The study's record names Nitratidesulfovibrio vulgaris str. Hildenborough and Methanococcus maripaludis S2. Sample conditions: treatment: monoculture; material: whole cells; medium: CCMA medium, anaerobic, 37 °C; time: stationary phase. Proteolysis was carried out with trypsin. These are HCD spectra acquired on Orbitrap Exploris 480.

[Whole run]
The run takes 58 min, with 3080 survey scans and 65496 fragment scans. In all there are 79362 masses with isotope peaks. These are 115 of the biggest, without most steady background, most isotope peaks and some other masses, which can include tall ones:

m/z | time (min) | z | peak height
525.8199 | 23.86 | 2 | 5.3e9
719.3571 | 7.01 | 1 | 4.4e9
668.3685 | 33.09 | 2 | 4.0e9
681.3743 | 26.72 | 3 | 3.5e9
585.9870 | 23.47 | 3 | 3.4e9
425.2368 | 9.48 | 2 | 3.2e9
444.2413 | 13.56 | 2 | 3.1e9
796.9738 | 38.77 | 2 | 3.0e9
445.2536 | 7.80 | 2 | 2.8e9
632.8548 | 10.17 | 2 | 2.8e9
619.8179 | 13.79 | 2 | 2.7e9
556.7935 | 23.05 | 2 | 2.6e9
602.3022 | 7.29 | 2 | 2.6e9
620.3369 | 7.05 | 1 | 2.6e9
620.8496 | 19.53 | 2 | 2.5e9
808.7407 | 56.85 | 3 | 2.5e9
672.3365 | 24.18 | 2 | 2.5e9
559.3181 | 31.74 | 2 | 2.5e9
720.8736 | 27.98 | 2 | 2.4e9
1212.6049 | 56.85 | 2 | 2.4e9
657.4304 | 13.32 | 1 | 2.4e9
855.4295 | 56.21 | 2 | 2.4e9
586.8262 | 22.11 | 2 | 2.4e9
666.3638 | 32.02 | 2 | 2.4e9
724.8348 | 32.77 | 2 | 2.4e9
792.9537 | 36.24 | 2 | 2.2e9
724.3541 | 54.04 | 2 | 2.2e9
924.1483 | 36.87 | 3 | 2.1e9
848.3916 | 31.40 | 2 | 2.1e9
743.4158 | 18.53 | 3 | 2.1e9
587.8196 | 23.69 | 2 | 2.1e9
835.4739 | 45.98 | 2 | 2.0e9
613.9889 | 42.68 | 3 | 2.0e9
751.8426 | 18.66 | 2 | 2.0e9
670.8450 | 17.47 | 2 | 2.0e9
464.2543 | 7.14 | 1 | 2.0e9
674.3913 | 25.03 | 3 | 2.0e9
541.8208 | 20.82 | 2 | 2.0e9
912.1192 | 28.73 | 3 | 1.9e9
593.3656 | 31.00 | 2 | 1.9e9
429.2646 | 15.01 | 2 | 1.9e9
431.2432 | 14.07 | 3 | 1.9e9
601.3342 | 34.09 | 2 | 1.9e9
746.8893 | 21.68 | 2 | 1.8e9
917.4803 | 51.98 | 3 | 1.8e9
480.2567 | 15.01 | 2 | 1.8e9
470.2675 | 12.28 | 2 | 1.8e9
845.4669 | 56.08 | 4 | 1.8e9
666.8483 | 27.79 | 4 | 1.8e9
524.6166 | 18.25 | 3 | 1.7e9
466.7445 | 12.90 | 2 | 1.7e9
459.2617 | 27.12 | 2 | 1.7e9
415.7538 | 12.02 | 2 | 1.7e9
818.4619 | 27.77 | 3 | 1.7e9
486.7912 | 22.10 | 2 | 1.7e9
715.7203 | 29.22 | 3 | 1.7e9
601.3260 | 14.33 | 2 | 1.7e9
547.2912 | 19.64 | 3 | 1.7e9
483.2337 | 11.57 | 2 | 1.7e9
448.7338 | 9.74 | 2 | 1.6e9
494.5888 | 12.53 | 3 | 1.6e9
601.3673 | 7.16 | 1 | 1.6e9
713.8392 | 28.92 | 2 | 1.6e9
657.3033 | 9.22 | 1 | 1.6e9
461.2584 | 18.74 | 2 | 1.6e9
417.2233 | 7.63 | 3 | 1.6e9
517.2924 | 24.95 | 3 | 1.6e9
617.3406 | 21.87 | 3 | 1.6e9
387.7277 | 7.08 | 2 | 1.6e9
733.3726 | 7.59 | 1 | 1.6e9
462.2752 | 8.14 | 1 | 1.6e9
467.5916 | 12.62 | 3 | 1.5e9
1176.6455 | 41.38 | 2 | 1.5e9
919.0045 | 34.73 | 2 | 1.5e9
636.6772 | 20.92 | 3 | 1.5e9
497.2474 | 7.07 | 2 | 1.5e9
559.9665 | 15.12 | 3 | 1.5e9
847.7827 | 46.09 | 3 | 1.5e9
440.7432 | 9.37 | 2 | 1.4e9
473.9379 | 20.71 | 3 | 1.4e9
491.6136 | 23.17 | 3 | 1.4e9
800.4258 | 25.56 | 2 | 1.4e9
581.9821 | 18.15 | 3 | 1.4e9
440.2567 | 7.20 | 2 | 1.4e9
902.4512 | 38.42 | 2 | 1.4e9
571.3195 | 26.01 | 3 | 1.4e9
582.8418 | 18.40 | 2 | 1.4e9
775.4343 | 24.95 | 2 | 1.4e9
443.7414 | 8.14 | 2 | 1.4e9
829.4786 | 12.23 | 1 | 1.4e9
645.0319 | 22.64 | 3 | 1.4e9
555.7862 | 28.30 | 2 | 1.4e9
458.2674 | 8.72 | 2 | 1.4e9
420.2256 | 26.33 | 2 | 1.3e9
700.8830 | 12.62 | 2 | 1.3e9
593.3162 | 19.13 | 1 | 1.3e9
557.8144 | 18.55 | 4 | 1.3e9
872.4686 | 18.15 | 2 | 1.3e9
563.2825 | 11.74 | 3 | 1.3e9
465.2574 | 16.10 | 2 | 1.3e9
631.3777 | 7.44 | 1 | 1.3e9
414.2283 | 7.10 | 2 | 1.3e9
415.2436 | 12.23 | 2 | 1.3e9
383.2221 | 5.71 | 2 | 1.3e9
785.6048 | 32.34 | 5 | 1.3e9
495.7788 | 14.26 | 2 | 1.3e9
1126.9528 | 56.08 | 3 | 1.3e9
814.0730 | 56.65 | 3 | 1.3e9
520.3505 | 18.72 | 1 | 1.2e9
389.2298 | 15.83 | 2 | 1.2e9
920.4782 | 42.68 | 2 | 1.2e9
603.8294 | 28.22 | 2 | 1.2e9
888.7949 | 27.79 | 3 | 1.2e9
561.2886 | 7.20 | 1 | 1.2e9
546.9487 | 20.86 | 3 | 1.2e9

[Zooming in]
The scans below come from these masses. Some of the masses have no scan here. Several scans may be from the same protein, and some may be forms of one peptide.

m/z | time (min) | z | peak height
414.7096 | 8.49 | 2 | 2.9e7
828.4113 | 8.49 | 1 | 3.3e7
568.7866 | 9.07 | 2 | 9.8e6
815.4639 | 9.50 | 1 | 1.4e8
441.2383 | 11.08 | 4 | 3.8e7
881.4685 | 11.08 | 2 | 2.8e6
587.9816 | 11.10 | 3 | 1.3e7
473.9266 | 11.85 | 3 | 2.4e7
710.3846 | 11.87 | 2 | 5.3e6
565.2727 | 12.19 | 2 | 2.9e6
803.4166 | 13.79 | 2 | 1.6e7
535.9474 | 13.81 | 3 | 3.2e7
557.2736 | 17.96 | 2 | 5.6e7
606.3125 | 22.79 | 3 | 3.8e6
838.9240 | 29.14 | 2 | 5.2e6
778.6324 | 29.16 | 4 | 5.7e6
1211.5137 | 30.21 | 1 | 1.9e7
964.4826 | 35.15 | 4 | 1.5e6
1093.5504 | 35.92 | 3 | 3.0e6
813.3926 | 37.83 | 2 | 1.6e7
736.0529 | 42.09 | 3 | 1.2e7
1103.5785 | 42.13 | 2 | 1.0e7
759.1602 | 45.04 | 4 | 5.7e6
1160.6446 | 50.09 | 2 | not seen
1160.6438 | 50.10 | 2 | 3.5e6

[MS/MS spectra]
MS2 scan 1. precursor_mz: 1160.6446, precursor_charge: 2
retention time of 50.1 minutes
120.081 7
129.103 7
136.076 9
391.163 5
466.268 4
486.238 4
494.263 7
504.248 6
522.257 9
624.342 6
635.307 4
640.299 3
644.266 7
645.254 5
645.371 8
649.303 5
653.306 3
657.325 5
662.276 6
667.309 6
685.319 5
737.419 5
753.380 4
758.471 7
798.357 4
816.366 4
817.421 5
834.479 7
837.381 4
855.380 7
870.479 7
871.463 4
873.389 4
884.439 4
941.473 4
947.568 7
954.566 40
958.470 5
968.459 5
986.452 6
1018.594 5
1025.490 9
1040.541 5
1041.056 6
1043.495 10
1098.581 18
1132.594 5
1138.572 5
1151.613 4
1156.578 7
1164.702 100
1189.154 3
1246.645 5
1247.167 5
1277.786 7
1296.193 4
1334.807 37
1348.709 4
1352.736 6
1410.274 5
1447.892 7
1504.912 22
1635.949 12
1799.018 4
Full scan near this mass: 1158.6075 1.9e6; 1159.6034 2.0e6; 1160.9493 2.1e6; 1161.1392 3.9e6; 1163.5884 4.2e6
Labelled peaks: y9 (954.57), y11 +PI (1164.70), y12 +I (1277.79), y13 +G (1334.81), y14 +I (1447.89), y15 +G (1504.91), y16 +M (1635.95), y17 +Y (1799.02), b5 (522.26), b6 +Y (685.32), b7 +M (816.37), b8 +G (873.39), b10 +IG (1043.50), b11 +I (1156.58), y1-H2O (129.10), b4-H2O (391.16), b5-H2O (504.25), b6-H2O (667.31), b7-H2O (798.36), b8-H2O (855.38), b9-H2O (968.46), b10-H2O (1025.49), b11-H2O (1138.57), b13-H2O (1348.71), a5 (494.26), a6 (657.33), imm(Y) (136.08)
Proposed sequence: YGSTLYMGIGIPIPVLNAEIAK
Reliability: probable, 90%
Also possible: none close

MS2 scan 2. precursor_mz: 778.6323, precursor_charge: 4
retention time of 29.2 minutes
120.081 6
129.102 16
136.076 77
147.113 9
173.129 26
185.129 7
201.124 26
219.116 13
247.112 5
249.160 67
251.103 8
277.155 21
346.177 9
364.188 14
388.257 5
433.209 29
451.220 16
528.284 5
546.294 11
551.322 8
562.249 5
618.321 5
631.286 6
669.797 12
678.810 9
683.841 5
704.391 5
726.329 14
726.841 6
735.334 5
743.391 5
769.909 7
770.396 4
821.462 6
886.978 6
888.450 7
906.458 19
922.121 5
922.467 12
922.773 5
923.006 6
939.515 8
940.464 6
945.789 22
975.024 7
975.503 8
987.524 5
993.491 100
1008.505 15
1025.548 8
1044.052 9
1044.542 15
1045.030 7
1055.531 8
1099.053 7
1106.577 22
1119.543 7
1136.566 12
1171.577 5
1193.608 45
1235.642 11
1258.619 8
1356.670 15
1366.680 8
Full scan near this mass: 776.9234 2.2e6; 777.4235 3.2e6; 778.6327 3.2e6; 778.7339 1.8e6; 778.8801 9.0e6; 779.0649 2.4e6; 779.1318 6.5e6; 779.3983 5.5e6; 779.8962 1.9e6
Labelled peaks: y1 +K (147.11), y9 (1008.51), y10 +Q (1136.57), y11 +V (1235.64), y11++ (618.32), y12 +M (1366.68), y12++ (683.84), y20++ (1055.53), y21++ +S (1099.05), y27+++ (922.12), y28+++ +A (945.79), b2 +YI (277.16), y1-H2O (129.10), y10-NH3 (1119.54), a2 (249.16), imm(F) (120.08), imm(Y) (136.08)
Proposed sequence: YIAGSGTQHSPNGGFGTLMVQGDLKEMSTK
Reliability: probable, 90%
Also possible: none close

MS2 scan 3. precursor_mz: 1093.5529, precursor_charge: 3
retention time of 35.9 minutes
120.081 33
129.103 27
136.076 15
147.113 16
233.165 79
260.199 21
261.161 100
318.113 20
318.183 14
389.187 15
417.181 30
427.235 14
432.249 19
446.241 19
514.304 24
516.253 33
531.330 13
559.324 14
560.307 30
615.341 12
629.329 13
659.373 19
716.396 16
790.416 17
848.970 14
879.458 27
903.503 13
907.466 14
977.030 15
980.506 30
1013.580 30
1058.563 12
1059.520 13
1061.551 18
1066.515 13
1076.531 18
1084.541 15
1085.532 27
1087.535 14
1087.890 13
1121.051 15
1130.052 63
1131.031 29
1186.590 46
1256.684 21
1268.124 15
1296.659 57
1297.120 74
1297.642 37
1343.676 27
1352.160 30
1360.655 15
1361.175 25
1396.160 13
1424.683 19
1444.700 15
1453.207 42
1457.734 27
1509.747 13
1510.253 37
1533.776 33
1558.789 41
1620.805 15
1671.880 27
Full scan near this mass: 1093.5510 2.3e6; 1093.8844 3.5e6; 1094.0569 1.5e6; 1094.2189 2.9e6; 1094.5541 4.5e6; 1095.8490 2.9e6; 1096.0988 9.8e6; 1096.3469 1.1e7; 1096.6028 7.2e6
Labelled peaks: y1 +K (147.11), y2 +L (260.20), y4 +GD (432.25), y5 +Q (560.31), y6 +V (659.37), y7 +M (790.42), y8 +L (903.50), y15 (1533.78), y16 +S (1620.81), y23++ (1130.05), y24++ +I (1186.59), y25++ +Y (1268.12), y27++ +QG (1360.66), y28++ +A (1396.16), y29++ +G (1424.68), y30++ +G (1453.21), y31++ +L (1509.75), b2 +IF (261.16), b6 (559.32), b9 +QGY (907.47), y1-H2O (129.10), y22-H2O++ (1085.53), y23-H2O++ (1121.05), y27-NH3++ (1352.16), y30-NH3++ (1444.70), a2 (233.17), a6 (531.33), prec-H2O+++ (1087.54), prec-NH3+++ (1087.89), FLG internal (318.18), imm(F) (120.08), imm(Y) (136.08), y31++ iso1 (1510.25)
Proposed sequence: IFLGGAQGYIAGSGTQHSPNGGFGTLMVQGDLK
Reliability: secure, 99%
Also possible: none close
Likely co-fragmented peptide: MADVVITNSYITYTTPELR, charge 2, m/z 1094.06; its peaks: b3 (318.11), b4 (417.18), y4 (514.30), b5 (516.25), y6 (716.40), y7 (879.46), y8 (980.51), y12 (1457.73), y13 (1558.79)

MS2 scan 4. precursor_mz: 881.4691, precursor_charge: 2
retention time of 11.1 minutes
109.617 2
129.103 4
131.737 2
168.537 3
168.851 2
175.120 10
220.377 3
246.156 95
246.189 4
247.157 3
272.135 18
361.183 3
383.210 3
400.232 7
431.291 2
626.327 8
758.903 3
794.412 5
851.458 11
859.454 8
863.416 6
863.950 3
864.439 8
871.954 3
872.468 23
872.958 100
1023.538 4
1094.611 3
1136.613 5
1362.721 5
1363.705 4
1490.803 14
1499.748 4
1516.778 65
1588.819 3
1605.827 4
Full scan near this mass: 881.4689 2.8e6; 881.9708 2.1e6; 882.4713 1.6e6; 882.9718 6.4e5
Labelled peaks: y1 +R (175.12), y2 +A (246.16), y3 +D (361.18), y9 (1023.54), y10 +L (1136.61), y12 +PE (1362.72), y13 +K (1490.80), y14 +D (1605.83), b2 +RD (272.14), b3 +K (400.23), b5 +PE (626.33), b13 (1516.78), b13++ (758.90), b14++ +A (794.41), y14-NH3 (1588.82), b3-NH3 (383.21), b13-NH3 (1499.75), prec-H2O++ (872.47), prec-NH3++ (872.96), y2 iso1 (247.16)
Proposed sequence: RDKPELGVTNYKDAR
Reliability: secure, 99%
Also possible: none close

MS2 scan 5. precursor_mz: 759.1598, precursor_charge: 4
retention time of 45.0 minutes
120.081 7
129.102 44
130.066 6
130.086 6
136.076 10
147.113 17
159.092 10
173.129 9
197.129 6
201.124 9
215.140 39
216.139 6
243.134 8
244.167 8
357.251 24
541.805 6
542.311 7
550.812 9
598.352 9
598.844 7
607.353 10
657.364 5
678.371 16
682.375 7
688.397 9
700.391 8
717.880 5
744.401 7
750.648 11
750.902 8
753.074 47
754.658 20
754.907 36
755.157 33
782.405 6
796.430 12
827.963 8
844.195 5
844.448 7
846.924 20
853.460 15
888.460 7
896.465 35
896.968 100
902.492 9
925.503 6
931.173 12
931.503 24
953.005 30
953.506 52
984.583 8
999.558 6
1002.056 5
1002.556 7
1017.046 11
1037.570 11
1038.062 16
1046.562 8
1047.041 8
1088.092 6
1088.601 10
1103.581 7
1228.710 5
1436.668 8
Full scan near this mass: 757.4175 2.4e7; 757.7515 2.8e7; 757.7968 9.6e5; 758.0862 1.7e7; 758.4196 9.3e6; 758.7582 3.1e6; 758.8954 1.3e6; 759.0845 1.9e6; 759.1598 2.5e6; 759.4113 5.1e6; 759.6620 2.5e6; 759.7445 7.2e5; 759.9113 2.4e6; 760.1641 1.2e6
Labelled peaks: y1 +K (147.11), y3 +PL (357.25), y8 (984.58), y10 +ML (1228.71), y11++ +F (688.40), y13++ +SE (796.43), y14++ +N (853.46), y15++ +S (896.97), y16++ +I (953.51), y17++ +W (1046.56), y18++ +N (1103.58), y23+++ (931.17), b2 +EI (243.13), b6 (700.39), y1-H2O (129.10), y1-NH3 (130.09), y12-NH3++ (744.40), y14-H2O++ (844.45), y15-NH3++ (888.46), b6-H2O (682.38), b8-NH3 (925.50), a2 (215.14), prec-H2O++++ (754.66), prec-NH3++++ (754.91), IS-CO internal (173.13), IS internal (201.12), LKNW internal (542.31), imm(F) (120.08), imm(W) (159.09), prec-NH3++++ iso1 (755.16), y23+++ iso1 (931.50)
Proposed sequence: EISKELKNWISNSEFMLTQRLEPLK
Reliability: secure, 99%
Also possible: none close

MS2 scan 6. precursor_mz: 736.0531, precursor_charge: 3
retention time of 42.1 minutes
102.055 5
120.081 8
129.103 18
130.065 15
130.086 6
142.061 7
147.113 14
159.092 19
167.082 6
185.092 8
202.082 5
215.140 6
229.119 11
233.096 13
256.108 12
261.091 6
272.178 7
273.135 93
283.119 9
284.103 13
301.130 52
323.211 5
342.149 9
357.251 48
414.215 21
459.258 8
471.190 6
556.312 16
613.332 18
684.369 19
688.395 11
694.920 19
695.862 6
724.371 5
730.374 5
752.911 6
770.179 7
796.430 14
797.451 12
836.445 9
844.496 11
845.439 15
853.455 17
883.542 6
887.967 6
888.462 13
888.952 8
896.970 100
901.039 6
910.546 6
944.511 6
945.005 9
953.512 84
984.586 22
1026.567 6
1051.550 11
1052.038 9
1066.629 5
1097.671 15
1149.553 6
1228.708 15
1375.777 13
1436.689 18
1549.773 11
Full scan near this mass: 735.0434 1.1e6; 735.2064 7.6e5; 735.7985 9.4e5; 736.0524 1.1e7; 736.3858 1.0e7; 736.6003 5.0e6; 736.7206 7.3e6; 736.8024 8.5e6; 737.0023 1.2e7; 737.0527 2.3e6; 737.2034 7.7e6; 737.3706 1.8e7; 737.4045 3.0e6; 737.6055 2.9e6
Compared with scan 5, the neutral mass is about 827.47 Da lighter. Recurring here: scan 5's y3, y8, y10, y11++, y13++, y14++, y15++ and y16++.
Labelled peaks: y1 +K (147.11), y3 +PL (357.25), y7 (883.54), y8 +T (984.59), y9 +L (1097.67), y10 +M (1228.71), y11 +F (1375.78), y11++ (688.40), y12++ +E (752.91), y13++ +S (796.43), y14++ +N (853.46), y15++ +S (896.97), y16++ +I (953.51), b2 +NW (301.13), b3 +I (414.22), y1-H2O (129.10), y1-NH3 (130.09), y15-H2O++ (887.97), y15-NH3++ (888.46), y16-H2O++ (944.51), y16-NH3++ (945.01), b2-H2O (283.12), b2-NH3 (284.10), a2 (273.14), prec-NH3+++ (730.37), SN internal (202.08), LT internal (215.14), imm(E) (102.06), imm(F) (120.08), imm(W) (159.09)
Proposed sequence: NWISNSEFMLTQRLEPLK
Reliability: secure, 99%
Also possible: none close

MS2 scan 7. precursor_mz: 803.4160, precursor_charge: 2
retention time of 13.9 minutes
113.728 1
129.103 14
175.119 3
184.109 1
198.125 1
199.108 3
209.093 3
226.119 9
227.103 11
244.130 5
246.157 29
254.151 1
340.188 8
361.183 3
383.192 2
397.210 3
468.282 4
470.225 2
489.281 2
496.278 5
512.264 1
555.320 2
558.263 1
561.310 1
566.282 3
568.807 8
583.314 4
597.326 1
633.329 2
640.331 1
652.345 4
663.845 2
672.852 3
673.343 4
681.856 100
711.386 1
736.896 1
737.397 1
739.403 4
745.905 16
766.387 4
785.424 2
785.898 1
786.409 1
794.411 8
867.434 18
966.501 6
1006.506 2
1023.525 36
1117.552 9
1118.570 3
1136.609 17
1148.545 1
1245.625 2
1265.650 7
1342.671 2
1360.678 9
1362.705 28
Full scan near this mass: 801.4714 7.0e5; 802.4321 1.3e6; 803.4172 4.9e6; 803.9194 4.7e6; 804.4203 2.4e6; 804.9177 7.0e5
Against scan 4, the neutral mass is about 156.11 Da lighter. Recurring here: scan 4's y1, y2, y3, y9, y10 and y12. Shifted by that mass: that scan's b3 to 244.13 (b2 here), b5 to 470.23 (b4 here), b13 to 1360.68 (b12 here).
Labelled peaks: y1 +R (175.12), y2 +A (246.16), y3 +D (361.18), y4 +K (489.28), y5 +Y (652.35), y6 +N (766.39), y7 +T (867.43), y8 +V (966.50), y9 +G (1023.53), y9++ (512.26), y10 +L (1136.61), y10++ (568.81), y11 +E (1265.65), y11++ (633.33), y12 +P (1362.71), y12++ (681.86), y13++ +K (745.91), b2 +DK (244.13), b4 +PE (470.23), b5 +L (583.31), b6 +G (640.33), b7 +V (739.40), b10 +TNY (1117.55), b12 +KD (1360.68), y9-NH3 (1006.51), y12-H2O++ (672.85), y12-NH3++ (673.34), y13-H2O++ (736.90), y13-NH3++ (737.40), b2-H2O (226.12), b2-NH3 (227.10), b5-NH3 (566.28), b12-H2O (1342.67), prec-H2O++ (794.41), PEL internal (340.19), PELG internal (397.21), KPEL internal (468.28), PELGV internal (496.28), PELGVT internal (597.33)
Proposed sequence: DKPELGVTNYKDAR
Reliability: secure, 99%
Also possible: none close

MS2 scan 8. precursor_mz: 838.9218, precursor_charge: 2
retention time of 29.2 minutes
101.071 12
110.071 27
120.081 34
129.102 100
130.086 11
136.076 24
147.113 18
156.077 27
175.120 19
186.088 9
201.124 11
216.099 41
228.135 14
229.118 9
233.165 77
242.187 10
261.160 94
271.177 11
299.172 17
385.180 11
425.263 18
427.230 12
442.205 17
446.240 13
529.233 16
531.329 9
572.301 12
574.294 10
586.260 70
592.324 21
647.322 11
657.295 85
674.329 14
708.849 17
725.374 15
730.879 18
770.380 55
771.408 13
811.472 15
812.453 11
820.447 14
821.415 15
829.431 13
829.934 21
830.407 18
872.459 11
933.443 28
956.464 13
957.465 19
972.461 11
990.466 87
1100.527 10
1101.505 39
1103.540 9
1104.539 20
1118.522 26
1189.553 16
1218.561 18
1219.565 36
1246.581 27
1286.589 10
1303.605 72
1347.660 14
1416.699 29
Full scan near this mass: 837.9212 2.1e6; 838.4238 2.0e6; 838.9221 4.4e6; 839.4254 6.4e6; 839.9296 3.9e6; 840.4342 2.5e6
Labelled peaks: y1 +H (156.08), y3 +TQ (385.18), y4 +G (442.21), y5 +S (529.23), y6 +G (586.26), y7 +A (657.30), y8 +I (770.38), y9 +Y (933.44), y10 +G (990.47), y11 +Q (1118.52), y12 +A (1189.55), y13 +G (1246.58), y14 +G (1303.61), y15 +L (1416.70), y15++ (708.85), b2 +IF (261.16), y10-H2O (972.46), y11-NH3 (1101.51), y14-NH3 (1286.59), a2 (233.17), prec-NH3++ (830.41), QG internal (186.09), AGS internal (216.10), LGG internal (228.14), LGGA internal (299.17), imm(Q) (101.07), imm(H) (110.07), imm(F) (120.08), imm(Y) (136.08)
Proposed sequence: IFLGGAQGYIAGSGTQH
Reliability: secure, 99%
Also possible: none close

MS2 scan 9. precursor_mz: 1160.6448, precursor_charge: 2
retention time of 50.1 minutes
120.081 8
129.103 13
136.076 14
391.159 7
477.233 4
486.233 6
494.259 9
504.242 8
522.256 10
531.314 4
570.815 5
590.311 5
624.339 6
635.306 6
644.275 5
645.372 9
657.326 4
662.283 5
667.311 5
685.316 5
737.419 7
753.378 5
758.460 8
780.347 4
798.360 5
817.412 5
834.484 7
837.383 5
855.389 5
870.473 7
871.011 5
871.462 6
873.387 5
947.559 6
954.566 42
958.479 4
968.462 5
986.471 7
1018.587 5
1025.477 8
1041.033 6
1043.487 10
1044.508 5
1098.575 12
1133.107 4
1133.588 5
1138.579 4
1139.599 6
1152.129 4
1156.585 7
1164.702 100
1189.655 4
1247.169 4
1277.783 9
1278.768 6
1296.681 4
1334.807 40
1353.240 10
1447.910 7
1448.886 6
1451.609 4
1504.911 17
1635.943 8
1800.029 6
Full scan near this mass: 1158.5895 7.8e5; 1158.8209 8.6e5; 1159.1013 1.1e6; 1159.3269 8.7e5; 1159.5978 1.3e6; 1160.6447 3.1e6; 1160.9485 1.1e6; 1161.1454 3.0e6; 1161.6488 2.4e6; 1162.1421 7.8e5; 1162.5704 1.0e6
The same precursor as scan 1 and at about the same time. The peaks in common include scan 1's b11, y9, y11, y12, y13, y14, y15 and y16.
Labelled peaks: y5 (531.31), y9 (954.57), y11 +PI (1164.70), y12 +I (1277.78), y13 +G (1334.81), y14 +I (1447.91), y15 +G (1504.91), y16 +M (1635.94), b5 (522.26), b6 +Y (685.32), b8 +MG (873.39), b9 +I (986.47), b10 +G (1043.49), b11 +I (1156.59), y1-H2O (129.10), y18-H2O++ (947.56), b4-H2O (391.16), b5-H2O (504.24), b6-H2O (667.31), b7-H2O (798.36), b9-H2O (968.46), b10-H2O (1025.48), b11-H2O (1138.58), a5 (494.26), a6 (657.33), prec-NH3++ (1152.13), PVLNAE internal (624.34), imm(Y) (136.08)
Proposed sequence: YGSTLYMGIGIPIPVLNAEIAK
Reliability: probable, 90%
Also possible: none close

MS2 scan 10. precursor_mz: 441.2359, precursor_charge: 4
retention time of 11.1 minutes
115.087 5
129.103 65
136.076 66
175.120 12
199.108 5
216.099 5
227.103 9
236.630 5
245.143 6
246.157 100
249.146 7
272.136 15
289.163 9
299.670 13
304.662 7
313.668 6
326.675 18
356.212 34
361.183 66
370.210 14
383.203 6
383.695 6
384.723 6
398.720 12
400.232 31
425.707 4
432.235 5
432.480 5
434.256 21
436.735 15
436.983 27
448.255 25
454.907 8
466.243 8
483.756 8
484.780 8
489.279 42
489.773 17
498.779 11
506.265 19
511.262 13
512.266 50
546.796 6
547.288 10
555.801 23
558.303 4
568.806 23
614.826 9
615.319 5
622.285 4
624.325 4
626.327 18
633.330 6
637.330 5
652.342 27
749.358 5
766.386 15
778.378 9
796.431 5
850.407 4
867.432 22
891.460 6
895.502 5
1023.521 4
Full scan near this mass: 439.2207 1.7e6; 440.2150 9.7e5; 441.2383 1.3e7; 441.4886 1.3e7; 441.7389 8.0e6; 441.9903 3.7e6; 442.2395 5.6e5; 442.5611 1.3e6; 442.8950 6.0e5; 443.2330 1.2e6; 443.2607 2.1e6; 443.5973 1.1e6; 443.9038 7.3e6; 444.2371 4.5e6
Same neutral mass as scan 4, in a different charge state and at about the same time. Shared peaks include that scan's b2, b3, b5, y1, y2, y3 and y9.
Labelled peaks: y1 +R (175.12), y2 +A (246.16), y3 +D (361.18), y4 +K (489.28), y4++ (245.14), y5 +Y (652.34), y5++ (326.68), y6 +N (766.39), y6++ (383.70), y7 +T (867.43), y8++ +V (483.76), y9 +G (1023.52), y9++ (512.27), y10++ +L (568.81), y11++ +E (633.33), y12+++ +P (454.91), b2 +RD (272.14), b3 +K (400.23), b4++ +P (249.15), b5 +E (626.33), b5++ (313.67), b6++ +L (370.21), b7 +G (796.43), b7++ (398.72), b8 +V (895.50), b8++ (448.26), b9++ +T (498.78), b10++ +N (555.80), b11++ +Y (637.33), b13+++ +KD (506.27), y4-NH3++ (236.63), y6-NH3 (749.36), y7-NH3 (850.41), y7-NH3++ (425.71), y11-H2O++ (624.33), b3-NH3 (383.20), b5-H2O++ (304.66), b9-H2O++ (489.77), b10-H2O++ (546.80), b10-NH3++ (547.29), prec-H2O++++ (436.74), prec-NH3++++ (436.98), PE-CO internal (199.11), TN internal (216.10), PE internal (227.10), imm(Y) (136.08)
Proposed sequence: RDKPELGVTNYKDAR
Reliability: secure, 99%
Also possible: none close

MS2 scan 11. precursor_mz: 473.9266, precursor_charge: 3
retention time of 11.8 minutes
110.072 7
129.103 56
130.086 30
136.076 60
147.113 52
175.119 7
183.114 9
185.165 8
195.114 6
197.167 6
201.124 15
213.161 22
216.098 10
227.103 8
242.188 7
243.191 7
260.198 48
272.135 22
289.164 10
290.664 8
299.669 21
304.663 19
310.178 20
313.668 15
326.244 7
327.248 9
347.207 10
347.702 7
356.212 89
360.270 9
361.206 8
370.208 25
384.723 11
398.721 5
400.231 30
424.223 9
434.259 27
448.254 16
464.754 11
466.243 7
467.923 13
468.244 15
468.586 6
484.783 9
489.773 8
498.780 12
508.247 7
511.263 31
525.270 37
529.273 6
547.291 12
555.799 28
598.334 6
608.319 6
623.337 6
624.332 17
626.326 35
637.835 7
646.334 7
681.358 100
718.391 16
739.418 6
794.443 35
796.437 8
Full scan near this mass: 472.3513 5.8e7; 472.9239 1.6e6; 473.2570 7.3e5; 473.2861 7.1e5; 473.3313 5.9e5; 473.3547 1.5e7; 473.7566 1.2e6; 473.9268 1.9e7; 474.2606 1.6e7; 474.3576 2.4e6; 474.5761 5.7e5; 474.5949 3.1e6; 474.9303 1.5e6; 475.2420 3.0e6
Against scan 10, the neutral mass is about 342.16 Da lighter. Recurring here: that scan's b5, b5++, b6++, b7, b7++, b8++, b9++ and b10++. Moved by the same mass: that scan's y5 to 310.18 (y2 here), y6 to 424.22 (y3 here), y7 to 525.27 (y4 here), y9 to 681.36 (y6 here).
Labelled peaks: y1 +K (147.11), y2 +Y (310.18), y3 +N (424.22), y4 +T (525.27), y5 +V (624.33), y6 +G (681.36), y7 +L (794.44), b2 +RD (272.14), b3 +K (400.23), b5 +PE (626.33), b5++ (313.67), b6 +L (739.42), b6++ (370.21), b7 +G (796.44), b7++ (398.72), b8++ +V (448.25), b9++ +T (498.78), b10++ +N (555.80), y1-H2O (129.10), y1-NH3 (130.09), y4-NH3 (508.25), y11-H2O++ (623.34), b5-H2O (608.32), b5-H2O++ (304.66), b6-H2O++ (361.21), b9-H2O++ (489.77), b10-NH3++ (547.29), a5 (598.33), prec-H2O+++ (467.92), prec-NH3+++ (468.24), VT-H2O internal (183.11), VT internal (201.12), TN internal (216.10), PE internal (227.10), imm(Y) (136.08)
Proposed sequence: RDKPELGVTNYK
Reliability: secure, 99%
Also possible: none close

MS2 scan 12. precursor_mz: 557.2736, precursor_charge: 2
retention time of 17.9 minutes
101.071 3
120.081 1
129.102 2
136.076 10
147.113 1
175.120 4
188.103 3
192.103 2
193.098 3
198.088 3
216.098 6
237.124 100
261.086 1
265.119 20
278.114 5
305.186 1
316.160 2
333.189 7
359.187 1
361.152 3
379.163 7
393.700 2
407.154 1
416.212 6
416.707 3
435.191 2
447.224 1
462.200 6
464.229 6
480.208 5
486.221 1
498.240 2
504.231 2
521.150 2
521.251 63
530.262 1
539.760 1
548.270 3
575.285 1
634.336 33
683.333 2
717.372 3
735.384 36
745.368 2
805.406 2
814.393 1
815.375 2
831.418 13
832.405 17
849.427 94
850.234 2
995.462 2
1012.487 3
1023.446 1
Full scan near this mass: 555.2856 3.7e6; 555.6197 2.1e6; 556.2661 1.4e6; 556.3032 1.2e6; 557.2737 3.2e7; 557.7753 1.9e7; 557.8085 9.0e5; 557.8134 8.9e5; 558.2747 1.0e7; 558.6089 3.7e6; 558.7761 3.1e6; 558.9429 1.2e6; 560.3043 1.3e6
Labelled peaks: y1 +R (175.12), y3 +GT (333.19), y4 +M (464.23), y5 +G (521.25), y6 +L (634.34), y7 +T (735.38), y8 +N (849.43), y9 +Y (1012.49), b2 +TY (265.12), b3 +N (379.16), b4 +T (480.21), y3-NH3 (316.16), y7-H2O (717.37), y7-H2O++ (359.19), y8-H2O (831.42), y8-NH3 (832.41), y8-H2O++ (416.21), y8-NH3++ (416.71), y9-NH3 (995.46), y9-NH3++ (498.24), b3-H2O (361.15), b4-H2O (462.20), b5-H2O (575.29), a2 (237.12), prec-H2O++ (548.27), NT-CO internal (188.10), NT-H2O internal (198.09), NT internal (216.10), YN internal (278.11), imm(Y) (136.08)
Proposed sequence: TYNTLGMGTR
Reliability: uncertain, 50%
Also possible: TYNTIGMGTR, uncertain, 50%

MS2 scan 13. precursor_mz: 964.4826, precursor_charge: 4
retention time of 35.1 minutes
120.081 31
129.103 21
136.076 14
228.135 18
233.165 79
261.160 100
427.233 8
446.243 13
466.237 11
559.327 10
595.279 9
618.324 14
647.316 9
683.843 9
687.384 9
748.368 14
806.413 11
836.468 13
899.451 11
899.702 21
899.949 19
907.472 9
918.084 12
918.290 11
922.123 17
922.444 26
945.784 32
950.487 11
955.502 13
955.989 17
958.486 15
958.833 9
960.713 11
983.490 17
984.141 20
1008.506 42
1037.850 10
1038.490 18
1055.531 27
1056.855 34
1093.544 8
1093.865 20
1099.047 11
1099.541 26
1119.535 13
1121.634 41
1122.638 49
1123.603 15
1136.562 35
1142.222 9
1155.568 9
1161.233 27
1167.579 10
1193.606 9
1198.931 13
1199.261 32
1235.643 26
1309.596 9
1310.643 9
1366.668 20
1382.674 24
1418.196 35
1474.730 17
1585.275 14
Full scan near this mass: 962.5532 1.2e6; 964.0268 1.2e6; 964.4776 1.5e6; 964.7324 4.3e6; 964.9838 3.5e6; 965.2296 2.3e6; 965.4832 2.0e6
Against scan 3, this peptide measures about 576.26 Da heavier. Recurring here: that scan's b2, b6 and b9. Moved by the same mass, divided by the ion's charge: that scan's y2 to 836.47 (y7 here), y4 to 1008.51 (y9 here), y5 to 1136.56 (y10 here), y7 to 1366.67 (y12 here), y23++ to 1418.20 (y28++ here).
Labelled peaks: y4 (466.24), y5 +E (595.28), y7 +LK (836.47), y9 +GD (1008.51), y10 +Q (1136.56), y11++ +V (618.32), y12 +M (1366.67), y12++ (683.84), y20++ (1055.53), y21++ +S (1099.05), y22++ +H (1167.58), y27++ (1382.67), y27+++ (922.12), y28++ +A (1418.20), y28+++ (945.78), y29++ +I (1474.73), y29+++ (983.49), y30+++ +Y (1037.85), y31+++ +G (1056.86), y32+++ +Q (1099.54), y34+++ +GA (1142.22), y35+++ +G (1161.23), y36+++ +L (1198.93), y36++++ (899.45), b2 +IF (261.16), b6 (559.33), b7 +Q (687.38), b9 +GY (907.47), b13 (1235.64), b27++ (1310.64), y1-H2O (129.10), y10-NH3 (1119.54), a2 (233.17), VQ internal (228.14), imm(F) (120.08), imm(Y) (136.08), y36++++ iso1 (899.70), y36++++ iso2 (899.95), y36+++ iso1 (1199.26)
Proposed sequence: IFLGGAQGYIAGSGTQHSPNGGFGTLMVQGDLKEMSTK
Reliability: secure, 99%
Also possible: none close

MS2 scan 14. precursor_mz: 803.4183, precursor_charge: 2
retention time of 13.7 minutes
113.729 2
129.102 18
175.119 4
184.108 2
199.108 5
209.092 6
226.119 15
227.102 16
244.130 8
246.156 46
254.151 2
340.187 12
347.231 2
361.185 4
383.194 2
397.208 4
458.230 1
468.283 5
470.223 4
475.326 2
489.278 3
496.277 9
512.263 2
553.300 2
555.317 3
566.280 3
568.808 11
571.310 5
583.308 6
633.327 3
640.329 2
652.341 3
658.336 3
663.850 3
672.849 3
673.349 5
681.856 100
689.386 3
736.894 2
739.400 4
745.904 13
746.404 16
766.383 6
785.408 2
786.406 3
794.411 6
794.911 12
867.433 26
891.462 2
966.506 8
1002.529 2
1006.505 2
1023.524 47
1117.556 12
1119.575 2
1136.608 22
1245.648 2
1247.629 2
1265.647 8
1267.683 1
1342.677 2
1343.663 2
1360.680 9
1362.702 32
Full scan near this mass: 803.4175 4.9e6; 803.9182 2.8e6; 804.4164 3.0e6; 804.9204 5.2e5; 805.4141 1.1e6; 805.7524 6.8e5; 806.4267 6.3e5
The same precursor as scan 7 and at about the same time. Shared peaks include scan 7's y9++, y10, y10++, y11, y11++, y12, y12++ and y13++.
Labelled peaks: y1 +R (175.12), y2 +A (246.16), y3 +D (361.19), y4 +K (489.28), y5 +Y (652.34), y6 +N (766.38), y7 +T (867.43), y8 +V (966.51), y9 +G (1023.52), y9++ (512.26), y10 +L (1136.61), y10++ (568.81), y11 +E (1265.65), y11++ (633.33), y12 +P (1362.70), y12++ (681.86), y13++ +K (745.90), b2 +DK (244.13), b4 +PE (470.22), b5 +L (583.31), b6 +G (640.33), b7 +V (739.40), b10 +TNY (1117.56), b11 +K (1245.65), b12 +D (1360.68), y9-NH3 (1006.51), y10-NH3 (1119.58), y11-H2O (1247.63), y12-H2O++ (672.85), y13-H2O++ (736.89), b2-H2O (226.12), b2-NH3 (227.10), b5-NH3 (566.28), b12-H2O (1342.68), a5 (555.32), prec-H2O++ (794.41), prec-NH3++ (794.91), PEL internal (340.19), PELG internal (397.21), KPEL internal (468.28), PELGV internal (496.28), y13++ iso1 (746.40)
Proposed sequence: DKPELGVTNYKDAR
Reliability: secure, 99%
Also possible: none close

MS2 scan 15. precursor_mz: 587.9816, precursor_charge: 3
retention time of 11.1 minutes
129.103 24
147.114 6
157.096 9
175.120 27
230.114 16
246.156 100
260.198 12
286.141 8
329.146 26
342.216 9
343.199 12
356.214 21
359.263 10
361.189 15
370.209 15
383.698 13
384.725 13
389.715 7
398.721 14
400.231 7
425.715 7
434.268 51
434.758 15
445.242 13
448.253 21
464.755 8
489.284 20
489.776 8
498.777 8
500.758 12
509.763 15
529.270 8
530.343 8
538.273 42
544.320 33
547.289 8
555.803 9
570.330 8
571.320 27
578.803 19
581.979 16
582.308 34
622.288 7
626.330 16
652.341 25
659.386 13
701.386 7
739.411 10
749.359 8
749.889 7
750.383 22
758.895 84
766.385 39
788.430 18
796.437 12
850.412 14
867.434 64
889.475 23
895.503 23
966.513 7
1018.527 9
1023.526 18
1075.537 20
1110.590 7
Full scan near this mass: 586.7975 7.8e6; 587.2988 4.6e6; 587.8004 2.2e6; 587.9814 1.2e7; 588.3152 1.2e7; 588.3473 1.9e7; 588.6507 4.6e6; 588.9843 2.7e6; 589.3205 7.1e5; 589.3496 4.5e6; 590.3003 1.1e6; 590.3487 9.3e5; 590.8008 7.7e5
The same neutral mass as scan 4, at another charge and at about the same time. The peaks in common include scan 4's b3, b5, b13++, y1, y2, y3 and y9.
Labelled peaks: y1 +R (175.12), y2 +A (246.16), y3 +D (361.19), y4 +K (489.28), y5 +Y (652.34), y6 +N (766.39), y6++ (383.70), y7 +T (867.43), y8 +V (966.51), y9 +G (1023.53), b3 +RDK (400.23), b5 +PE (626.33), b6 +L (739.41), b6++ (370.21), b7 +G (796.44), b7++ (398.72), b8 +V (895.50), b8++ (448.25), b9++ +T (498.78), b10 +N (1110.59), b10++ (555.80), b12++ +YK (701.39), b13++ +D (758.90), y6-NH3 (749.36), y7-NH3 (850.41), y7-NH3++ (425.72), b7-H2O++ (389.72), b9-H2O++ (489.78), b10-NH3++ (547.29), b13-H2O++ (749.89), b13-NH3++ (750.38), prec-H2O+++ (581.98), prec-NH3+++ (582.31), GV-CO internal (129.10), GV internal (157.10)
Proposed sequence: RDKPELGVTNYKDAR
Reliability: secure, 99%
Also possible: none close

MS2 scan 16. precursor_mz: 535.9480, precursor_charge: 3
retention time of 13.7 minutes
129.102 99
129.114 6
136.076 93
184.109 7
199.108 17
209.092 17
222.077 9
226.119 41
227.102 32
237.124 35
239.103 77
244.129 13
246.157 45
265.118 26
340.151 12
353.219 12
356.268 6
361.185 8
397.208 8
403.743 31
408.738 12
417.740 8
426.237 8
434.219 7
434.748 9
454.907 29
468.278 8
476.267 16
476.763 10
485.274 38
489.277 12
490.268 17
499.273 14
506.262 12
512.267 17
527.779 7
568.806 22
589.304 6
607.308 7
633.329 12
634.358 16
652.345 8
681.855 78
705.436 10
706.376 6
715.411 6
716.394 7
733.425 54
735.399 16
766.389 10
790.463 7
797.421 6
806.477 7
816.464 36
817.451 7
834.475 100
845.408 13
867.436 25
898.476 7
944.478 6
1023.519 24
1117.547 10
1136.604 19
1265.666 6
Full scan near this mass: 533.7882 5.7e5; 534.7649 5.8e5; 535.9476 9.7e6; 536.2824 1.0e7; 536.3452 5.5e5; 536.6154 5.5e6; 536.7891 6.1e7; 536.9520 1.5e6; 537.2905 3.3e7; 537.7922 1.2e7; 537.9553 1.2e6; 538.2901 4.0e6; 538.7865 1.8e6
The same neutral mass as scan 14, at another charge and at about the same time. Recurring here: scan 14's y7, y9, y9++, y10, y10++, y11, y11++ and y12++.
Labelled peaks: y2 +AR (246.16), y3 +D (361.19), y4 +K (489.28), y5 +Y (652.35), y6 +N (766.39), y7 +T (867.44), y7++ (434.22), y9 +GV (1023.52), y9++ (512.27), y10 +L (1136.60), y10++ (568.81), y11 +E (1265.67), y11++ (633.33), y12++ +P (681.86), y12+++ (454.91), b2 +DK (244.13), b10 (1117.55), b2-H2O (226.12), b2-NH3 (227.10), PELG internal (397.21), imm(R) (129.11), imm(Y) (136.08)
Proposed sequence: DKPELGVTNYKDAR
Reliability: secure, 99%
Also possible: none close

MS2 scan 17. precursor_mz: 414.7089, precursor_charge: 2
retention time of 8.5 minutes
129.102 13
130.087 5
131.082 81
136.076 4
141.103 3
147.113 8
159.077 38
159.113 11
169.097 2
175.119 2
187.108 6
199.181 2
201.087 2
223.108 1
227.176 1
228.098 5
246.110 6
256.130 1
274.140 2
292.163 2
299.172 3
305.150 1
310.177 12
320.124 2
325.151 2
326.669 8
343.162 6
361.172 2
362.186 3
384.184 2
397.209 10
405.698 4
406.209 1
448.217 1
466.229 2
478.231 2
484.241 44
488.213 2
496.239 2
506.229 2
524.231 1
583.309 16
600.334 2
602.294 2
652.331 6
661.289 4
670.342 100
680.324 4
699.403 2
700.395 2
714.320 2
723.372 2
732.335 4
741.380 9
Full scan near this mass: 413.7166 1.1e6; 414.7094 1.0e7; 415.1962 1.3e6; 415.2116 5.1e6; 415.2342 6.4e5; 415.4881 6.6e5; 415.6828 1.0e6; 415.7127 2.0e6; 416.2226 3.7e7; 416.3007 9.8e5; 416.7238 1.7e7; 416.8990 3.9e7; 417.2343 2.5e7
Labelled peaks: y1 +K (147.11), y2 +Y (310.18), y3 +S (397.21), y4 +S (484.24), y5 +V (583.31), y6 +S (670.34), y7 +A (741.38), b2 +SA (159.08), b3 +S (246.11), y1-H2O (129.10), y1-NH3 (130.09), y4-H2O (466.23), y6-H2O (652.33), y6-H2O++ (326.67), y7-H2O (723.37), y7-H2O++ (362.19), b3-H2O (228.10), a2 (131.08), SV-CO internal (159.11), SV-H2O internal (169.10), SV internal (187.11), SVS-H2O internal (256.13), SVS internal (274.14), SVSS internal (361.17), imm(Y) (136.08)
Proposed sequence: SASVSSYK
Reliability: secure, 99%
Also possible: none close

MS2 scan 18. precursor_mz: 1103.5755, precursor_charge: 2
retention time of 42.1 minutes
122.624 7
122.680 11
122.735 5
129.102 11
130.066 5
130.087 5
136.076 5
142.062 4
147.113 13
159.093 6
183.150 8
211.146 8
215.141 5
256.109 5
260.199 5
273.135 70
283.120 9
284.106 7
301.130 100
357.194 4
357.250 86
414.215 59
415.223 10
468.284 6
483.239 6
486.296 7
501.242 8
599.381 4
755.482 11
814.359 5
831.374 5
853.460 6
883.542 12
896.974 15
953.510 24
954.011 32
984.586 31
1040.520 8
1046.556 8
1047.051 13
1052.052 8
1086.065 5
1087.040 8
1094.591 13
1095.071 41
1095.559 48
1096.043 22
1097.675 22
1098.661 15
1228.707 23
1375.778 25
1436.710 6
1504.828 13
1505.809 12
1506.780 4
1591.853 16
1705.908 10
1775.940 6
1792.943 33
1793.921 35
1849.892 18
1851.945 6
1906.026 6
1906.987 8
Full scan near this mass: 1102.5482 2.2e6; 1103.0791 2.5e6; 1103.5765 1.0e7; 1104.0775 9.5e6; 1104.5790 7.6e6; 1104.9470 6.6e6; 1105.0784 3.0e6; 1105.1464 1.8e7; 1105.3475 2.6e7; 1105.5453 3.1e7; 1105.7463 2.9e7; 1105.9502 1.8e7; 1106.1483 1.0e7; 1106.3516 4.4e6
Same neutral mass as scan 6, in a different charge state and at about the same time. The peaks in common include scan 6's y7, y8, y9, y10, y11, y14++, y15++ and y16++.
Labelled peaks: y1 +K (147.11), y2 +L (260.20), y3 +P (357.25), y4 +E (486.30), y5 +L (599.38), y6 +R (755.48), y7 +Q (883.54), y8 +T (984.59), y9 +L (1097.68), y10 +M (1228.71), y11 +F (1375.78), y12 +E (1504.83), y13 +S (1591.85), y14 +N (1705.91), y14++ (853.46), y15 +S (1792.94), y15++ (896.97), y16 +I (1906.03), y16++ (953.51), y17++ +W (1046.56), b2 +NW (301.13), b3 +I (414.22), b4 +S (501.24), b7 +NSE (831.37), b15 (1849.89), y1-H2O (129.10), y1-NH3 (130.09), y4-H2O (468.28), y15-NH3 (1775.94), b2-H2O (283.12), b2-NH3 (284.11), b4-H2O (483.24), a2 (273.14), prec-H2O++ (1094.59), prec-NH3++ (1095.07), PL-CO internal (183.15), PL internal (211.15), LT internal (215.14), imm(W) (159.09), y16++ iso1 (954.01), y17++ iso1 (1047.05)
Proposed sequence: NWISNSEFMLTQRLEPLK
Reliability: secure, 99%
Also possible: none close

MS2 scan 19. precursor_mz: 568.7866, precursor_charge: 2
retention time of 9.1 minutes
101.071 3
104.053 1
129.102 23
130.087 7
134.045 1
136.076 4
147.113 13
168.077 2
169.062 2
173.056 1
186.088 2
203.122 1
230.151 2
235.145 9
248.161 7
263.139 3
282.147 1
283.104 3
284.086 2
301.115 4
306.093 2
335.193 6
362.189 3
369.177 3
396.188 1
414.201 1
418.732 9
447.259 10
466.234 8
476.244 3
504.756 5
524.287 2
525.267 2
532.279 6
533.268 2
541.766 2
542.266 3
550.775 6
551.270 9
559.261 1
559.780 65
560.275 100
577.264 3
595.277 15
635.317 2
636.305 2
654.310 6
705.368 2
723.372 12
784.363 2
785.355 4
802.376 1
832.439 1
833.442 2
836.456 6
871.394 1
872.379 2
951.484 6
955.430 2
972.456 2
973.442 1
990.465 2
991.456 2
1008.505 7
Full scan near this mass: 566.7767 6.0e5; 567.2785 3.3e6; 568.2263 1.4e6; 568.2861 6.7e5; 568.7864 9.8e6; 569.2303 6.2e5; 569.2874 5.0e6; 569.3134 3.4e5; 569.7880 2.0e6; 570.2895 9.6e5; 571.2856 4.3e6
Compared with scan 13, this peptide measures about 2718.34 Da lighter. Shared peaks include that scan's y4, y5, y7 and y9.
Labelled peaks: y1 +K (147.11), y2 +T (248.16), y3 +S (335.19), y4 +M (466.23), y5 +E (595.28), y6 +K (723.37), y6++ (362.19), y7 +L (836.46), y7++ (418.73), y8 +D (951.48), y8++ (476.24), y9 +G (1008.51), y9++ (504.76), b2 +QG (186.09), b3 +D (301.12), b4 +L (414.20), b7 +KEM (802.38), b9 +ST (990.47), y1-H2O (129.10), y1-NH3 (130.09), y2-H2O (230.15), y5-H2O (577.26), y6-H2O (705.37), b2-H2O (168.08), b2-NH3 (169.06), b3-H2O (283.10), b3-NH3 (284.09), b4-H2O (396.19), b5-H2O (524.29), b5-NH3 (525.27), b5-NH3++ (263.14), b6-NH3 (654.31), b7-H2O (784.36), b7-NH3 (785.36), b8-H2O (871.39), b8-NH3 (872.38), b9-H2O (972.46), a1 (101.07), prec-H2O++ (559.78), prec-NH3++ (560.28), GD internal (173.06), imm(M) (104.05)
Proposed sequence: QGDLKEMSTK
Reliability: secure, 99%
Also possible: none close

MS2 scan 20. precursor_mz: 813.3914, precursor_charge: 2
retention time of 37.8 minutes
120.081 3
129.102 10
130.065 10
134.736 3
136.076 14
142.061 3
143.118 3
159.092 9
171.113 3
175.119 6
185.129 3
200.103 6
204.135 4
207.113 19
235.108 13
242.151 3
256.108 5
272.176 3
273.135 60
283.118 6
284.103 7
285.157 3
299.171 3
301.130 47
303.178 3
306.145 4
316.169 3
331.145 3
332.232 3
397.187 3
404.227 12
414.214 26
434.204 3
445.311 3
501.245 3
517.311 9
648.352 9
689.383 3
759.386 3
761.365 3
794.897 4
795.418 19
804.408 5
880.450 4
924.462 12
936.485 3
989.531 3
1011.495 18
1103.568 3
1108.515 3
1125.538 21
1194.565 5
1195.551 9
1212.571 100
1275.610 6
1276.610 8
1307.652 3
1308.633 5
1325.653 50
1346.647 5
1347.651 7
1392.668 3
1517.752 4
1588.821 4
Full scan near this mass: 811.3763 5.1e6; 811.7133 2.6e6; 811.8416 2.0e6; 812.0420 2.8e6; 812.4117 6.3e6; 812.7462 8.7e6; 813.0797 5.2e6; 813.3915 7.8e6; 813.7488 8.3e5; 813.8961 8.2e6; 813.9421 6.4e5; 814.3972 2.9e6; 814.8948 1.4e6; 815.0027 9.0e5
Compared with scan 18, this peptide measures about 580.37 Da lighter. Recurring here: scan 18's b2, b3 and b4. Shifted by that mass: that scan's y6 to 175.12 (y1 here), y7 to 303.18 (y2 here), y8 to 404.23 (y3 here), y9 to 517.31 (y4 here), y10 to 648.35 (y5 here).
Labelled peaks: y1 +R (175.12), y2 +Q (303.18), y3 +T (404.23), y4 +L (517.31), y5 +M (648.35), y6 +F (795.42), y7 +E (924.46), y8 +S (1011.50), y9 +N (1125.54), y10 +S (1212.57), y11 +I (1325.65), b2 +NW (301.13), b3 +I (414.21), b4 +S (501.25), y9-NH3 (1108.52), y10-H2O (1194.57), y10-NH3 (1195.55), y11-H2O (1307.65), y11-NH3 (1308.63), b2-H2O (283.12), b2-NH3 (284.10), b3-NH3 (397.19), a2 (273.14), imm(F) (120.08), imm(W) (159.09)
Proposed sequence: NWISNSEFMLTQR
Reliability: secure, 99%
Also possible: none close
Likely co-fragmented peptide: AYAQMIAVAGLAGDDALDEDLKGK, charge 3, m/z 812.41; its peaks: y2 (204.14), b2 (235.11), b3 (306.15), y3 (332.23), b4 (434.20), y4 (445.31), y6 (689.38), y7 (804.41), y12 (1275.61), y13 (1346.65)

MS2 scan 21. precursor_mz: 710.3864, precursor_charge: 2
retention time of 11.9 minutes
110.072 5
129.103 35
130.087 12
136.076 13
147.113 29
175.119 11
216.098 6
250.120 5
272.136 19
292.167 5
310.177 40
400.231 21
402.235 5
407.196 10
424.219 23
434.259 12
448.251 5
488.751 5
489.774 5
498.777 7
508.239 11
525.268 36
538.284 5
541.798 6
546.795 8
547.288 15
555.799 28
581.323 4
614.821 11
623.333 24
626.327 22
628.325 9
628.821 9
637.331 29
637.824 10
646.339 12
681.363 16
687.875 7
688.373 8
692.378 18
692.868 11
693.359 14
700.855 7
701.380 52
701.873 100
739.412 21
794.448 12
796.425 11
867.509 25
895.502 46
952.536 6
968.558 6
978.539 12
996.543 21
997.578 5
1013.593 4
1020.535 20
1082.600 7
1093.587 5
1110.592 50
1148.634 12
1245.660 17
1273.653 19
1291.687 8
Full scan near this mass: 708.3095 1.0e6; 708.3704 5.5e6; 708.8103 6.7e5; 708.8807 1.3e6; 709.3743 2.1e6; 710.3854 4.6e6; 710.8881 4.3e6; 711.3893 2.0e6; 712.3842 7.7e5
The same neutral mass as scan 11, at another charge and at about the same time. The peaks in common include that scan's b9++, b10++, y1, y2, y3, y4, y6 and y7.
Labelled peaks: y1 +K (147.11), y2 +Y (310.18), y3 +N (424.22), y4 +T (525.27), y6 +GV (681.36), y7 +L (794.45), y9 +PE (1020.54), y10 +K (1148.63), b2 +RD (272.14), b3 +K (400.23), b5 +PE (626.33), b6 +L (739.41), b7 +G (796.43), b8 +V (895.50), b8++ (448.25), b9 +T (996.54), b9++ (498.78), b10 +N (1110.59), b10++ (555.80), b11 +Y (1273.65), b11++ (637.33), y1-H2O (129.10), y1-NH3 (130.09), y2-H2O (292.17), y3-NH3 (407.20), y4-NH3 (508.24), y11-H2O (1245.66), y11-H2O++ (623.33), b9-H2O (978.54), b9-H2O++ (489.77), b10-H2O++ (546.80), b10-NH3++ (547.29), b11-H2O++ (628.33), b11-NH3++ (628.82), a8 (867.51), a9 (968.56), a10 (1082.60), prec-H2O++ (701.38), prec-NH3++ (701.87), TN internal (216.10), imm(Y) (136.08)
Proposed sequence: RDKPELGVTNYK
Reliability: secure, 99%
Also possible: none close

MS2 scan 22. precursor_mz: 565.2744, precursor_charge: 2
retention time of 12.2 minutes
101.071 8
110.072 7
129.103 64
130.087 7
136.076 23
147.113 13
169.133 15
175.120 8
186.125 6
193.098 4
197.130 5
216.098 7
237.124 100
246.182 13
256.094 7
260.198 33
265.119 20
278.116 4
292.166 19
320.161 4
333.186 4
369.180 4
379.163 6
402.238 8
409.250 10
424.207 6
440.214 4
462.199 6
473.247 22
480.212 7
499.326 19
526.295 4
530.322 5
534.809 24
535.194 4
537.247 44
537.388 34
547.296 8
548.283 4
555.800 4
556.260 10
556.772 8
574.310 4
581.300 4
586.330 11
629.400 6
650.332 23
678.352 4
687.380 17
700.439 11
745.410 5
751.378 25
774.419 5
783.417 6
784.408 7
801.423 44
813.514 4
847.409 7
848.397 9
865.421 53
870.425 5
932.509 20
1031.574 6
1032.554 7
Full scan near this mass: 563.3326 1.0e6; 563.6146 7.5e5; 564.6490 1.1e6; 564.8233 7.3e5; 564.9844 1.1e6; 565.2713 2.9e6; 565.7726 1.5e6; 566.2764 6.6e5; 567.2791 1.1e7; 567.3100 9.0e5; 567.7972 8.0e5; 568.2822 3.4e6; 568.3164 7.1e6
Labelled peaks: y1 +R (175.12), y3 +GT (333.19), y5 +GM[Oxidation] (537.25), y6 +L (650.33), y7 +T (751.38), y8 +N (865.42), b2 +TY (265.12), b3 +N (379.16), b4 +T (480.21), y5-CH4SO (473.25), y6-CH4SO (586.33), y7-CH4SO (687.38), y8-CH4SO (801.42), y8-H2O (847.41), y8-NH3 (848.40), y8-H2O++ (424.21), b4-H2O (462.20), a2 (237.12), prec-H2O++ (556.26), imm(Y) (136.08)
Proposed sequence: TYNTLGM[Oxidation]GTR
Reliability: uncertain, 50%
Also possible: TYNTIGM[Oxidation]GTR, uncertain, 50%

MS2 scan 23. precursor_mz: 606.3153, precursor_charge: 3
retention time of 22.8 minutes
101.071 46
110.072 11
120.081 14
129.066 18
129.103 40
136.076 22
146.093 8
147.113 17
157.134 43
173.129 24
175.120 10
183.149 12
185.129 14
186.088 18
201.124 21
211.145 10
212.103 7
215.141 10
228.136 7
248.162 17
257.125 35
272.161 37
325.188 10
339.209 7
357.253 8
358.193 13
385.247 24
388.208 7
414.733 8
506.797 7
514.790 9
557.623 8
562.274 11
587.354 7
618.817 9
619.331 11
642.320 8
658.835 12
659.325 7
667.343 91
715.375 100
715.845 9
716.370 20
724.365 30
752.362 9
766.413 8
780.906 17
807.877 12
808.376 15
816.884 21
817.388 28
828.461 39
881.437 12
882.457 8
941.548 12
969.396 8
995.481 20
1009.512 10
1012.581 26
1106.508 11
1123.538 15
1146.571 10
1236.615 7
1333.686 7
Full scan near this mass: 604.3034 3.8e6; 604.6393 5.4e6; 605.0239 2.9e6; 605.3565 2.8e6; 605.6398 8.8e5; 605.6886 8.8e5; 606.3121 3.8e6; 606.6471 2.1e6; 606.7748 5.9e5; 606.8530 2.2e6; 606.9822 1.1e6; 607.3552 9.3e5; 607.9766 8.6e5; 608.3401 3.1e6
Labelled peaks: y1 +K (147.11), y2 +T (248.16), y6 (766.41), y7 +D (881.44), y8 +N (995.48), y9 +Q (1123.54), y9++ (562.27), y10 +L (1236.62), y10++ (618.82), y11 +P (1333.69), y11++ (667.34), y12++ +N (724.37), y13++ +L (780.91), b2 +AG (129.07), b3 +Q (257.13), y1-H2O (129.10), y9-NH3 (1106.51), y11-NH3++ (658.84), y12-NH3++ (715.85), a2 (101.07), LNP internal (325.19), imm(F) (120.08)
Proposed sequence: AGQLNPLQNDFNKETK
Reliability: secure, 99%
Also possible: none close

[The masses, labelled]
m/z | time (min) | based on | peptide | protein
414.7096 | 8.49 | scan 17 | SASVSSYK | CBS domain-containing protein (Q6LXJ1)
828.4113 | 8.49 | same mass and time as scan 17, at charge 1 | SASVSSYK | CBS domain-containing protein (Q6LXJ1)
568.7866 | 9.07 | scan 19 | QGDLKEMSTK | CBS domain-containing protein (Q6LXJ1)
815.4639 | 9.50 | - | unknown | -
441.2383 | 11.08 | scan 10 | RDKPELGVTNYKDAR | CBS domain-containing protein (Q6LXJ1)
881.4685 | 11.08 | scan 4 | RDKPELGVTNYKDAR | CBS domain-containing protein (Q6LXJ1)
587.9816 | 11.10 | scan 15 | RDKPELGVTNYKDAR | CBS domain-containing protein (Q6LXJ1)
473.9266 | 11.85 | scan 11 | RDKPELGVTNYK | CBS domain-containing protein (Q6LXJ1)
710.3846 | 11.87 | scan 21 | RDKPELGVTNYK | CBS domain-containing protein (Q6LXJ1)
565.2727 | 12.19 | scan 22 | TYNTLGM[Oxidation]GTR (I or L uncertain) | CBS domain-containing protein (Q6LXJ1)
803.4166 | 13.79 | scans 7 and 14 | DKPELGVTNYKDAR | CBS domain-containing protein (Q6LXJ1)
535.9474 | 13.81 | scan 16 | DKPELGVTNYKDAR | CBS domain-containing protein (Q6LXJ1)
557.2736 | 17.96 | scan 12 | TYNTLGMGTR (I or L uncertain) | CBS domain-containing protein (Q6LXJ1)
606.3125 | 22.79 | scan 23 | AGQLNPLQNDFNKETK | CBS domain-containing protein (Q6LXJ1)
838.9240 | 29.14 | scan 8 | IFLGGAQGYIAGSGTQH | CBS domain-containing protein (Q6LXJ1)
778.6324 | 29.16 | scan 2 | YIAGSGTQHSPNGGFGTLMVQGDLKEMSTK | CBS domain-containing protein (Q6LXJ1)
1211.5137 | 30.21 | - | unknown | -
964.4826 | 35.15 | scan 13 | IFLGGAQGYIAGSGTQHSPNGGFGTLMVQGDLKEMSTK | CBS domain-containing protein (Q6LXJ1)
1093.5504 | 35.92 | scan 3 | IFLGGAQGYIAGSGTQHSPNGGFGTLMVQGDLK | CBS domain-containing protein (Q6LXJ1)
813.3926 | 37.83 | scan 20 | NWISNSEFMLTQR | CBS domain-containing protein (Q6LXJ1)
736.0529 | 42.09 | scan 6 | NWISNSEFMLTQRLEPLK | CBS domain-containing protein (Q6LXJ1)
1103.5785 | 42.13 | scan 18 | NWISNSEFMLTQRLEPLK | CBS domain-containing protein (Q6LXJ1)
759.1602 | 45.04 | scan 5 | EISKELKNWISNSEFMLTQRLEPLK | CBS domain-containing protein (Q6LXJ1)
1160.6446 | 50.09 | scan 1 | YGSTLYMGIGIPIPVLNAEIAK | CBS domain-containing protein (Q6LXJ1)
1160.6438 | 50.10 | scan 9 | YGSTLYMGIGIPIPVLNAEIAK | CBS domain-containing protein (Q6LXJ1)

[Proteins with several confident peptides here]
- Scans 1, 2, 3, 4, 5, 6, 7, 8, 9, 10, 11, 12, 13, 14, 15, 16, 17, 18, 19, 20, 21, 22 and 23: 15 peptides of CBS domain-containing protein (MMP1359, Q6LXJ1). These scans cover residues 191-254, 264-285, 306-320, 341-348 and 352-376 of its 513 residues.